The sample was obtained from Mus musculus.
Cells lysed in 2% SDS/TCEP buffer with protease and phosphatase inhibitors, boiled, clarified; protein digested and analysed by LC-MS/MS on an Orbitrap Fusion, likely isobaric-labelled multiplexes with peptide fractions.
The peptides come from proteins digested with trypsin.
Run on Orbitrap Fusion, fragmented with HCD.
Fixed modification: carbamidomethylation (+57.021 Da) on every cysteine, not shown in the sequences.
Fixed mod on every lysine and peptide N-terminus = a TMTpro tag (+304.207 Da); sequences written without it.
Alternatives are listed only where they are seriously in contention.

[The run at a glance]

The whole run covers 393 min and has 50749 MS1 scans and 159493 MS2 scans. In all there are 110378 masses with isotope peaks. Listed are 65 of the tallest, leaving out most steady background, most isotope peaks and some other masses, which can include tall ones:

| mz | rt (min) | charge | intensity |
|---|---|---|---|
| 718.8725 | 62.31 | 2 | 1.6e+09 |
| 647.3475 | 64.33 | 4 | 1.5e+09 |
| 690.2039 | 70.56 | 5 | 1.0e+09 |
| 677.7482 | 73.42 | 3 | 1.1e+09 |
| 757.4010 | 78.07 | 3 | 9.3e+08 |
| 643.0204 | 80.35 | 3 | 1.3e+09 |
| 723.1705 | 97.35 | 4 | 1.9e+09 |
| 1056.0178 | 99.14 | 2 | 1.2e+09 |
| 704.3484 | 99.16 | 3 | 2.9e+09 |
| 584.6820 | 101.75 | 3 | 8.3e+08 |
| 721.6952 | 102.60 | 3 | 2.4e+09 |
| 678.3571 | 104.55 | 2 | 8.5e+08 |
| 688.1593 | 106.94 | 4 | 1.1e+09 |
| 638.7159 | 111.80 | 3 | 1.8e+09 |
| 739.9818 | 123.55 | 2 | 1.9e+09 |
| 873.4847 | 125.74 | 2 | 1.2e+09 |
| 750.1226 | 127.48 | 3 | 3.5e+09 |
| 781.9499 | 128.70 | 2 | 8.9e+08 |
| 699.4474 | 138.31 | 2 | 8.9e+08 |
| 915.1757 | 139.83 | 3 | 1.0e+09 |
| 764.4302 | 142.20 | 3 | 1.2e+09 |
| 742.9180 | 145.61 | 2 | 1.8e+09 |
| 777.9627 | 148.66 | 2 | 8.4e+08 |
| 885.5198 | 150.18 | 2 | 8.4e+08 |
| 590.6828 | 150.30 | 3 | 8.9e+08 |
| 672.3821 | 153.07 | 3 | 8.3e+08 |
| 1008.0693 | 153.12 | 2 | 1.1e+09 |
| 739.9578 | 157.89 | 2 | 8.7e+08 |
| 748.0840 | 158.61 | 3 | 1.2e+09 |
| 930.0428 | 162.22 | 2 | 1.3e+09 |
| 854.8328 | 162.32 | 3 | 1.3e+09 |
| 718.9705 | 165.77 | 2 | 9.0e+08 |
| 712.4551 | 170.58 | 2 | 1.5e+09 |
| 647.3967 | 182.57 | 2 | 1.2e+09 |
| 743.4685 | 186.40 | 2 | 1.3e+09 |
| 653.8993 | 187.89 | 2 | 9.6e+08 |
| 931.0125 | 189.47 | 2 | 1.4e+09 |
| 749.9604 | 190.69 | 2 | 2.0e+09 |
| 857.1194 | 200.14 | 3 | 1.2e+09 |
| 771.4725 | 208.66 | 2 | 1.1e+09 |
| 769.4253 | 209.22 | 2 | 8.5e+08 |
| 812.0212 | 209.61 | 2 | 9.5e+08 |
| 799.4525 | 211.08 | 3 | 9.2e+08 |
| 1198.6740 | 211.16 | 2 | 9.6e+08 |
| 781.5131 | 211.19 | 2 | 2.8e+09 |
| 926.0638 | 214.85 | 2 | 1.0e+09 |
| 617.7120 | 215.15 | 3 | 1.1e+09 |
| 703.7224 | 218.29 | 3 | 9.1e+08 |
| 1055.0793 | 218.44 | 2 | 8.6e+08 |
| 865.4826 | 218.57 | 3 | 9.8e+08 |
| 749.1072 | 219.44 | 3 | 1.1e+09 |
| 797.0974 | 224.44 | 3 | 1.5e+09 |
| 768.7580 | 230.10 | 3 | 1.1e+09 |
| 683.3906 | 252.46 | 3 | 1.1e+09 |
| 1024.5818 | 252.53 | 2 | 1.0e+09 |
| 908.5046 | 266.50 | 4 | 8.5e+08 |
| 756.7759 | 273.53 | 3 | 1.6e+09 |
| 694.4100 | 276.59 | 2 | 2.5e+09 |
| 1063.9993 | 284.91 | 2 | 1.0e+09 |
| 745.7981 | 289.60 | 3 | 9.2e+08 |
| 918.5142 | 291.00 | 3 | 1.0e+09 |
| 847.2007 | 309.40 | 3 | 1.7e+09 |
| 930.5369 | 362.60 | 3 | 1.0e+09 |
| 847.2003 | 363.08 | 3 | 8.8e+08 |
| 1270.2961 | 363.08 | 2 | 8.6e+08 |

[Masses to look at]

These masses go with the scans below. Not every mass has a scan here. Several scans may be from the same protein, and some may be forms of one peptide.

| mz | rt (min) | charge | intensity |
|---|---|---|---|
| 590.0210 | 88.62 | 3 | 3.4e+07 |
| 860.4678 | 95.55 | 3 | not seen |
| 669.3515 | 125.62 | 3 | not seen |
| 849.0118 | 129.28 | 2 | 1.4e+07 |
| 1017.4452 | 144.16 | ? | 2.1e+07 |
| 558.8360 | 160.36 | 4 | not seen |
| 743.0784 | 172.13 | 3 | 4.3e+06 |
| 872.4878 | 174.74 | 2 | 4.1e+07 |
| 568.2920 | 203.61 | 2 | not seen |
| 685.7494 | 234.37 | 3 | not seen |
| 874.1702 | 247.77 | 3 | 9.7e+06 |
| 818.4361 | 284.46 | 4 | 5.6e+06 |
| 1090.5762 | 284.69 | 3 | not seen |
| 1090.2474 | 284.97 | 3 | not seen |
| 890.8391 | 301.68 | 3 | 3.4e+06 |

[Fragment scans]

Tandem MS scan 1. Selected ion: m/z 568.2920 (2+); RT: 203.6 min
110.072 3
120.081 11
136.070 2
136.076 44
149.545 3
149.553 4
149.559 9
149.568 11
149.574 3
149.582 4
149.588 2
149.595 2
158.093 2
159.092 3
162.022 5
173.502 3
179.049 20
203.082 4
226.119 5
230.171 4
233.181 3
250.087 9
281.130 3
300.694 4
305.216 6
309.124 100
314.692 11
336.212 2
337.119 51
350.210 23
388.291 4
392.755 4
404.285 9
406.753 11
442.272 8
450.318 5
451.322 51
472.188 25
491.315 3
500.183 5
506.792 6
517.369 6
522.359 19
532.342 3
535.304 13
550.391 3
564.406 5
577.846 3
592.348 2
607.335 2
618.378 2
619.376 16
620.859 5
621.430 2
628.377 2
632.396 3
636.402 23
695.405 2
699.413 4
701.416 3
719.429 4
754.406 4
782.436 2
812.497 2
Putative peptide: no confident match

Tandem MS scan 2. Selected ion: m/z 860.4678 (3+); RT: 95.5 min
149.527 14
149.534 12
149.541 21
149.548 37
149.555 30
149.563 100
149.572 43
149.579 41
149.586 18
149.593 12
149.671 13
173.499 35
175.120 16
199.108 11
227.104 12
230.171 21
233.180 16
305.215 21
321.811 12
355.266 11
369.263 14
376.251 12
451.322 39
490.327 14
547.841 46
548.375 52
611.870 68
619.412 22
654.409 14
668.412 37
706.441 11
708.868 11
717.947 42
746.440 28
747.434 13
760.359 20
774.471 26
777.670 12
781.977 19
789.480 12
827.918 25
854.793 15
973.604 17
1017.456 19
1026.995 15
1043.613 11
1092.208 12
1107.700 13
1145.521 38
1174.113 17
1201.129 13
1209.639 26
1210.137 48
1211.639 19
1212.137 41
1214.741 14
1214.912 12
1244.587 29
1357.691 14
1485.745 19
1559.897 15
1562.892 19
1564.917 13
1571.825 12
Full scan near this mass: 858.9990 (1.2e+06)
Putative peptide: KLEDQLVQQEEAEQQR 0.99
Matched peaks:
- b5(2+), 611.870
- b4(2+), 547.841
- b7(2+), 717.947
- y9, 1145.521
- b6(2+), 668.412
- y10, 1244.587
- tag ion, 305.215
- y6, 760.359
- y12, 1485.745
- b8(2+), 781.977
- y8, 1017.456
- y1, 175.120
- p-17(3+), 854.793
- b1(2+), 369.263
- b3(2+), 490.327

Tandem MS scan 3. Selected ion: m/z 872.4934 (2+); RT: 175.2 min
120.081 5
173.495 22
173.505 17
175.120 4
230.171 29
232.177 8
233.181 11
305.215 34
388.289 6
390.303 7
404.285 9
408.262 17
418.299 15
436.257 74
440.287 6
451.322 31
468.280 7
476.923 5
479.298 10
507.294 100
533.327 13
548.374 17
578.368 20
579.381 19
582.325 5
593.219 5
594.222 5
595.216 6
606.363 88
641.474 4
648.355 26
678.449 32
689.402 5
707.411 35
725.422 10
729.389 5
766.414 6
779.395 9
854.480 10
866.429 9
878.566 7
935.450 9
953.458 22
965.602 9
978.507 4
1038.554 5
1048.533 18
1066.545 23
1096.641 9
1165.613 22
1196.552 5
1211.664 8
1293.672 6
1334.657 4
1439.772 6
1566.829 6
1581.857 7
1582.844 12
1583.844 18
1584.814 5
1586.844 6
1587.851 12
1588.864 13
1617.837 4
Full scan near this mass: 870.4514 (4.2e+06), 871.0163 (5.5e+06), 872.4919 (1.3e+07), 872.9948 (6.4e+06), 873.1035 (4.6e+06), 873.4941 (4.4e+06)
Putative peptide: LDDMSSIVQK 0.99
Matched peaks:
- tag ion, 305.215
- y3, 678.449
- y1, 451.322
- b3, 648.355
- b7, 1066.545
- b8, 1165.613
- b6, 953.458
- y2, 579.381
- b7-18, 1048.533
- b1, 418.299
- b2, 533.327
- y7, 1096.641
- b6-18, 935.450
- b5, 866.429
- y6, 965.602
- b4, 779.395
- y8, 1211.664
- y5, 878.566
- a1, 390.303
- b9, 1293.672
- a7, 1038.554

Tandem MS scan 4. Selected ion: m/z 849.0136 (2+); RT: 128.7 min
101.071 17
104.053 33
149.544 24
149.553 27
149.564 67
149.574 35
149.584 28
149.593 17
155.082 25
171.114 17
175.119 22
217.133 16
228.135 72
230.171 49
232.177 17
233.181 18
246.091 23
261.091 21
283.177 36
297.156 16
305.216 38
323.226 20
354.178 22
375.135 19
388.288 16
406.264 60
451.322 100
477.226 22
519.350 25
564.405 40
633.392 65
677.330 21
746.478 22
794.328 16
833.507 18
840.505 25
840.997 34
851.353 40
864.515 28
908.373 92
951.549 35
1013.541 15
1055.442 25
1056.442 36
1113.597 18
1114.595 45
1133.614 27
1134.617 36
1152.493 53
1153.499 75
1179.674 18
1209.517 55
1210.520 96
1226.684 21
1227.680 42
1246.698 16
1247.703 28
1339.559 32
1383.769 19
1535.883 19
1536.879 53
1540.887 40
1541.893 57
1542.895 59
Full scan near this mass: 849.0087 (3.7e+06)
Putative peptide: TLNLSGNELK 0.90
Matched peaks:
- y1, 451.322
- b3, 633.392
- b1, 406.264
- y2, 564.405
- tag ion, 305.216
- b8+i, 1134.617
- y6, 951.549
- y5, 864.515
- b8, 1133.614
- b2, 519.350
- p-17(2+), 840.505
- b4, 746.478
- b5, 833.507
- b9, 1246.698

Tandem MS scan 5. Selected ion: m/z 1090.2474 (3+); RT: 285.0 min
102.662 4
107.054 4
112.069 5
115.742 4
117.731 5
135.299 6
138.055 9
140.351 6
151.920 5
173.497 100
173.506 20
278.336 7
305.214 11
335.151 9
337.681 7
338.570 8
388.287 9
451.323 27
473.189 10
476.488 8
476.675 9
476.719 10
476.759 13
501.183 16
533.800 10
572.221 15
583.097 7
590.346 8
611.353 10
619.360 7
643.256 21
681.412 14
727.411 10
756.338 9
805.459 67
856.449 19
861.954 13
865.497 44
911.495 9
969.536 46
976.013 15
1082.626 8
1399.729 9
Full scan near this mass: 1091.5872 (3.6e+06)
Putative peptide: LDGHELPPPISFDVEAPTMLPPCK 0.90
Matched peaks:
- y4, 805.459
- b6, 969.536
- y1, 451.323
- b5, 856.449
- b15(2+), 976.013
- b13(2+), 861.954
- tag ion, 305.214
- y2, 611.353
- b7(2+), 533.800
- b4, 727.411
- b14(2+), 911.495
- b3, 590.346

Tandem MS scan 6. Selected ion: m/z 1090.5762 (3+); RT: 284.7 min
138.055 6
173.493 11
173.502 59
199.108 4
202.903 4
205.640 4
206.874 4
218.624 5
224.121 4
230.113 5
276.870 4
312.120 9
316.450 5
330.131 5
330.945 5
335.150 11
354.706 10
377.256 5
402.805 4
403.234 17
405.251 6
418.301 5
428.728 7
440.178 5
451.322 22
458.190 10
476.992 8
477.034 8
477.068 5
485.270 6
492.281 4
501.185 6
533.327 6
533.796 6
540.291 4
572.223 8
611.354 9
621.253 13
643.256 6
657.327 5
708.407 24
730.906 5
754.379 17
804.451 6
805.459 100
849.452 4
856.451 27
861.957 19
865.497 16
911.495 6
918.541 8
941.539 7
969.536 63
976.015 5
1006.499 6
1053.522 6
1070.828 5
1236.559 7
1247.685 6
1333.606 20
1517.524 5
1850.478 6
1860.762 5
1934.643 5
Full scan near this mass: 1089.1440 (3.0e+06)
Putative peptide: LDGHELPPPISFDVEAPTMLPPCK isolated at M+1 0.99
Matched peaks:
- y4, 805.459
- b6, 969.536
- b5, 856.451
- y3, 708.407
- y1, 451.322
- b13(2+), 861.957
- y4(2+), 403.234
- y3(2+), 354.706
- y2, 611.354
- y5, 918.541
- b5(2+), 428.728
- a6, 941.539
- b14(2+), 911.495
- b2, 533.327
- b6(2+), 485.270
- int. LPPP, 405.251
- y8, 1247.685
- b12(2+), 804.451
- b7(2+), 533.796
- b15(2+), 976.015
- b11(2+), 730.906
- int. PPISFD, 657.327
- b1, 418.301
- int. PTMLP, 540.291
- int. PPPIS, 492.281
- int. PT, 199.108

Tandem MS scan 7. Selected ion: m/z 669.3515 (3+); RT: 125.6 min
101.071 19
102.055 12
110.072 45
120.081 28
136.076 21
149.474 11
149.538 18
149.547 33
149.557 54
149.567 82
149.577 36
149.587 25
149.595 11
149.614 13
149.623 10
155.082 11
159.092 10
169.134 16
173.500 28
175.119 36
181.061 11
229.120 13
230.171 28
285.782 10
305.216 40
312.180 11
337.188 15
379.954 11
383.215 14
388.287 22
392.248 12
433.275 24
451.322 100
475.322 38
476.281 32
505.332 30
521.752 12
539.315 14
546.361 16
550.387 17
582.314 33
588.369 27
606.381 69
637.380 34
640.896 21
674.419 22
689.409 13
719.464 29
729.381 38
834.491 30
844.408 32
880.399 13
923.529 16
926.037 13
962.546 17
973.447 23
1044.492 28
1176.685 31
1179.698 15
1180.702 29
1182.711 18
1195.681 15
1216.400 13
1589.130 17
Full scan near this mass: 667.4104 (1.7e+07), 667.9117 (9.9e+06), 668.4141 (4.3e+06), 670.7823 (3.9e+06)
Putative peptide: SLTLDQAEDFAQAHR 0.90
Matched peaks:
- b3, 606.381
- immonium H, 110.072
- tag ion, 305.216
- y6, 729.381
- y1, 175.119
- y5, 582.314
- y7, 844.408
- b2, 505.332
- b5, 834.491
- b4, 719.464
- immonium F, 120.081
- y9, 1044.492
- b3-18, 588.369
- y8, 973.447
- immonium Q, 101.071
- b6, 962.546
- y3, 383.215
- b1, 392.248
- immonium E, 102.055
- y2, 312.180

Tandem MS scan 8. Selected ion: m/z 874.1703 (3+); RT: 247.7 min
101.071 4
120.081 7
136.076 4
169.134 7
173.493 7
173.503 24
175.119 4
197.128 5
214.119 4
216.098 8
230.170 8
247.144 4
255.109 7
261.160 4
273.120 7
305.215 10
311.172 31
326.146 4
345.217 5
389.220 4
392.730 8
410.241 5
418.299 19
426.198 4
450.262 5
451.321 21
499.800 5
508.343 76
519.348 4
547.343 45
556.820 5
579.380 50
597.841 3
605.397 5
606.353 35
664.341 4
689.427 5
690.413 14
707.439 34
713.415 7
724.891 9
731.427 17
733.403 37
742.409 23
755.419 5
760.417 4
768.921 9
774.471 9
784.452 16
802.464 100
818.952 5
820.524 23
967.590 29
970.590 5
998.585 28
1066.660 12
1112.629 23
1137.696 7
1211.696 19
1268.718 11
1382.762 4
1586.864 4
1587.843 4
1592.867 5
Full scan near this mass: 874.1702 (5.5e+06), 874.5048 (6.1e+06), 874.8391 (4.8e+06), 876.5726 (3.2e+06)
Putative peptide: LEPSAPVNVGNTAVFLQAGK 0.99
Matched peaks:
- b5, 802.464
- y2, 508.343
- y3, 579.380
- b2, 547.343
- y4, 707.439
- int. PVN, 311.172
- y6, 967.590
- b7, 998.585
- y5, 820.524
- b8, 1112.629
- y1, 451.321
- b1, 418.299
- b9, 1211.696
- b4, 731.427
- b5-18, 784.452
- y4-17, 690.413
- y7, 1066.660
- b10, 1268.718
- tag ion, 305.215
- a5, 774.471
- int. NT, 216.098
- y8, 1137.696
- int. PV-28, 169.134
- immonium F, 120.081
- int. GNT-18, 255.109
- b4-18, 713.415
- int. GNT, 273.120
- y4-18, 689.427
- int. PVNV, 410.241
- int. PV, 197.128
- a7, 970.590
- int. VF, 247.144
- b11, 1382.762
- a2, 519.348
- int. FLQ, 389.220
- int. VN, 214.119
- immonium Q, 101.071
- int. FL, 261.160

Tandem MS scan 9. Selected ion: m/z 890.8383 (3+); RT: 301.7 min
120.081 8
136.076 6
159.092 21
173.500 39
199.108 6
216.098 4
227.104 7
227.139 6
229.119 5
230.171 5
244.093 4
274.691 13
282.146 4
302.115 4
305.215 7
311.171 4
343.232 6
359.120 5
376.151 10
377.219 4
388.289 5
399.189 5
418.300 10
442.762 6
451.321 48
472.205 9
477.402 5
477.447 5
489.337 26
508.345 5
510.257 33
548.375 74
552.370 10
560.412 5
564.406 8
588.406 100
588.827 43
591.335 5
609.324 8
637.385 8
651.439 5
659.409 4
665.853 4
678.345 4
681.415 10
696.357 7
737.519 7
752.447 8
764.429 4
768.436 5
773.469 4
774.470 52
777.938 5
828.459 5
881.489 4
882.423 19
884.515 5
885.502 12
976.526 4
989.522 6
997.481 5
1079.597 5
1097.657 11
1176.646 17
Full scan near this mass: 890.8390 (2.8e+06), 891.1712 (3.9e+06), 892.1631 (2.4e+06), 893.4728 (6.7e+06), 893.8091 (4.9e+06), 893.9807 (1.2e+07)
Putative peptide: LAVPPSLDVSADWLQPEPK 0.90
Matched peaks:
- b3, 588.406
- y2, 548.375
- y4, 774.470
- y1, 451.321
- int. PPSLD, 510.257
- b2, 489.337
- immonium W, 159.092
- y2(2+), 274.691
- y5-17, 885.502
- b8, 1097.657
- b1, 418.300
- int. PPSLDV, 609.324
- tag ion, 305.215
- int. PE, 227.104
- y5-18(2+), 442.762
- int. PE-28, 199.108
- y5-18, 884.515
- int. LD, 229.119
- a3, 560.412
- int. DW, 302.115
- int. PPS, 282.146
- y3-18, 659.409

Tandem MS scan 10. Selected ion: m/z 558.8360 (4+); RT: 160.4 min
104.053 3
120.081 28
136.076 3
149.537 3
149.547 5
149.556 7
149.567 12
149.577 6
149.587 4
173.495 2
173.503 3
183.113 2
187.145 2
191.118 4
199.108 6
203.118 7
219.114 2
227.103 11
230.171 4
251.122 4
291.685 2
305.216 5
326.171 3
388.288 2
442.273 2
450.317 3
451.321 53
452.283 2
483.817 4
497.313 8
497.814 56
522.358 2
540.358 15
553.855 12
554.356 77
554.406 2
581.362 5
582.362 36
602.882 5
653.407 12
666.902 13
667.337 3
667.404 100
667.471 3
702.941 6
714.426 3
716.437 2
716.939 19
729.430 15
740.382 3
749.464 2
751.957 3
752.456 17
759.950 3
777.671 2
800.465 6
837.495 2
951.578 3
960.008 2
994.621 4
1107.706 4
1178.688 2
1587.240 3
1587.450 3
Putative peptide: AKGEIPEVAFMK 0.99
Matched peaks:
- b7(2+), 667.404
- b5(2+), 554.356
- b4(2+), 497.814
- y1, 451.321
- y2, 582.362
- immonium F, 120.081
- b8(2+), 716.939
- b9(2+), 752.456
- y3, 729.430
- int. PE, 227.103
- y4, 800.465
- int. PE-28, 199.108
- tag ion, 305.216
- b6(2+), 602.882
- b5, 1107.706
- int. AF-28, 191.118
- b4, 994.621
- immonium M, 104.053
- int. PEV, 326.171
- y2(2+), 291.685
- int. AF, 219.114

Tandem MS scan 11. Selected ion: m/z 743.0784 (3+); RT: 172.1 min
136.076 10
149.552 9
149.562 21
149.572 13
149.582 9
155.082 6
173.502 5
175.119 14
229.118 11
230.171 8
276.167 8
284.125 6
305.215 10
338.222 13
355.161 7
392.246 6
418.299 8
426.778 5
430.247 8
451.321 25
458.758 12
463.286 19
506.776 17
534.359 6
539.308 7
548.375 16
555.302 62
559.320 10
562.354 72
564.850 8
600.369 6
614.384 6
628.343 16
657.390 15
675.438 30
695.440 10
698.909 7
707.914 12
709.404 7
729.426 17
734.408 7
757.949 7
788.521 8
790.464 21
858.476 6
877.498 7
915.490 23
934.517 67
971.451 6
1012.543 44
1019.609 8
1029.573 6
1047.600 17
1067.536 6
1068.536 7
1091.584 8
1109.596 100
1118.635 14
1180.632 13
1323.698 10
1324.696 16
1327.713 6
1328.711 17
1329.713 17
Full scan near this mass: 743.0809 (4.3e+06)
Putative peptide: SAVLDSGLAPPGEAVTSPVR 0.99
Matched peaks:
- y11, 1109.596
- b3, 562.354
- b7, 934.517
- y11(2+), 555.302
- y10, 1012.543
- b4, 675.438
- y9, 915.490
- b5, 790.464
- b2, 463.286
- y7, 729.426
- b8, 1047.600
- y10(2+), 506.776
- y1, 175.119
- b9, 1118.635
- y12, 1180.632
- int. LD, 229.118
- tag ion, 305.215
- y5, 559.320
- a8, 1019.609
- y11-18, 1091.584
- int. PGEA, 355.161
- b6, 877.498
- int. PGE, 284.125
- b1, 392.246
- y8, 858.476
- a3, 534.359
- int. PG, 155.082

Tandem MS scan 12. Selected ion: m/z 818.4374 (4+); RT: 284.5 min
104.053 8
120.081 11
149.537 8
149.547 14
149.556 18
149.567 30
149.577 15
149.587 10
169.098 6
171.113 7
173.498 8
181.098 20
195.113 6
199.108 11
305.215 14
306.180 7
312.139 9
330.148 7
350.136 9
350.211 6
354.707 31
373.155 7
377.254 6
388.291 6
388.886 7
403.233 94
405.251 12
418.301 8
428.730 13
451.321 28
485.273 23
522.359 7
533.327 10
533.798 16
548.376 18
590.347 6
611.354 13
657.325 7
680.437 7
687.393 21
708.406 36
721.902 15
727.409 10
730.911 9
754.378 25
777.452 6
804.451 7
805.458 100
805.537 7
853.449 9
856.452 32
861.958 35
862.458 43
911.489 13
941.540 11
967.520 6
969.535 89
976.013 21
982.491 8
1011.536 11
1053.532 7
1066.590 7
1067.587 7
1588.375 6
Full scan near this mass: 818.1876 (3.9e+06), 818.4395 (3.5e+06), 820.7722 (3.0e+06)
Putative peptide: LDGHELPPPISFDVEAPTMLPPCK isolated at M+2 0.99
Matched peaks:
- y4, 805.458
- y4(2+), 403.233
- b6, 969.535
- b13(2+)+i, 862.458
- y3, 708.406
- b13(2+), 861.958
- b5, 856.452
- y3(2+), 354.707
- y1, 451.321
- b6(2+), 485.273
- b10(2+), 687.393
- b15(2+), 976.013
- int. PT-18, 181.098
- b7(2+), 533.798
- b11-18(2+), 721.902
- tag ion, 305.215
- b14(2+), 911.489
- b5(2+), 428.730
- y2, 611.354
- int. LPPP, 405.251
- b16(2+), 1011.536
- a6, 941.540
- immonium F, 120.081
- int. PT, 199.108
- b4, 727.409
- b2, 533.327
- int. SFD, 350.136
- b11(2+), 730.911
- int. PTM-18, 312.139
- immonium M, 104.053
- b1, 418.301
- b7+i, 1067.587
- b12(2+), 804.451
- b7, 1066.590
- y2(2+), 306.180
- int. PT-28, 171.113
- int. PTM, 330.148
- int. PPISFD, 657.325
- b3, 590.347
- int. PP, 195.113
- int. AP, 169.098

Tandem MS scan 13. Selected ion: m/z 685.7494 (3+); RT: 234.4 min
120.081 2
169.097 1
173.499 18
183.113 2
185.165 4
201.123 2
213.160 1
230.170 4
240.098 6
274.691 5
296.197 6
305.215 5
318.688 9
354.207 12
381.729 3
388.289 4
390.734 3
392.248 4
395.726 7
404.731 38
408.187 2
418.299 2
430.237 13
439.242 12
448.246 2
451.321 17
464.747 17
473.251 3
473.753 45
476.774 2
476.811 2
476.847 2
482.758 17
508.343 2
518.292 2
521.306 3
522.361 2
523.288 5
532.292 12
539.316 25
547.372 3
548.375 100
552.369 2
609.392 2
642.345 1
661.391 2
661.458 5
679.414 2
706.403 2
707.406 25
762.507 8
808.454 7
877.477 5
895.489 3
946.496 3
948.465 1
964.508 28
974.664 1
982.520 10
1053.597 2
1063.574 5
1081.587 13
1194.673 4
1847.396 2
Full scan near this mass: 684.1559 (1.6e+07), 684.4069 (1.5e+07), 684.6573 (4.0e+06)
Putative peptide: SFPATSSVLVTLPK 0.99
Matched peaks:
- y2, 548.375
- b7-18, 964.508
- b2, 539.316
- b4, 707.406
- y1, 451.321
- b8, 1081.587
- b7, 982.520
- y4, 762.507
- b5, 808.454
- b8-18, 1063.574
- y3, 661.458
- tag ion, 305.215
- y2(2+), 274.691
- b6-18, 877.477
- b1, 392.248
- int. VL-28, 185.165
- b9, 1194.673
- b6, 895.489
- b2-18, 521.306
- a4, 679.414
- int. VT, 201.123
- immonium F, 120.081
- int. VT-18, 183.113
- a8, 1053.597
- int. PA, 169.097
- y6, 974.664
- int. VL, 213.160

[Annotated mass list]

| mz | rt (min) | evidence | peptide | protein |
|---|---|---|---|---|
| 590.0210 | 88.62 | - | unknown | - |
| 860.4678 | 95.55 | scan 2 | KLEDQLVQQEEAEQQR | Evc2 |
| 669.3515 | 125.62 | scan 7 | SLTLDQAEDFAQAHR | Evc2 |
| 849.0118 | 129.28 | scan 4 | TLNLSGNELK | Nxf1 |
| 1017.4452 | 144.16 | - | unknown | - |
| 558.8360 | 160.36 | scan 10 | AKGEIPEVAFMK | Nxf1 |
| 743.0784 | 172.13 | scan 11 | SAVLDSGLAPPGEAVTSPVR | Micall2 |
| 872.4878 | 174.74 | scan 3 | LDDMSSIVQK | Nxf1 |
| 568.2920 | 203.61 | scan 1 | unknown | - |
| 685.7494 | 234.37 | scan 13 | SFPATSSVLVTLPK | Micall2 |
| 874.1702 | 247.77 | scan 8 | LEPSAPVNVGNTAVFLQAGK | Micall2 |
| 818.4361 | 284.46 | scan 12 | LDGHELPPPISFDVEAPTMLPPCK isolated at M+2 | Nxf1 |
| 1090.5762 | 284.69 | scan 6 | LDGHELPPPISFDVEAPTMLPPCK isolated at M+1 | Nxf1 |
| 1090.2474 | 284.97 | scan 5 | LDGHELPPPISFDVEAPTMLPPCK | Nxf1 |
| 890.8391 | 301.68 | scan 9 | LAVPPSLDVSADWLQPEPK | Micall2 |

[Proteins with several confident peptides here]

- Scans 2 and 7: 2 peptides of Limbin (Evc2, Q8K1G2). These scans cover residues 423-437 and 938-953 of its 1220 residues.
- Scans 3, 4, 5, 6, 10 and 12: 4 peptides of Nuclear RNA export factor 1 (Nxf1, Q99JX7). These scans cover residues 279-288, 294-303, 350-373 and 607-618 of its 618 residues.
- Scans 8, 9, 11 and 13: 4 peptides of MICAL-like protein 2 (Micall2, Q3TN34). These scans cover residues 595-608, 634-653, 775-793 and 816-835 of its 1009 residues.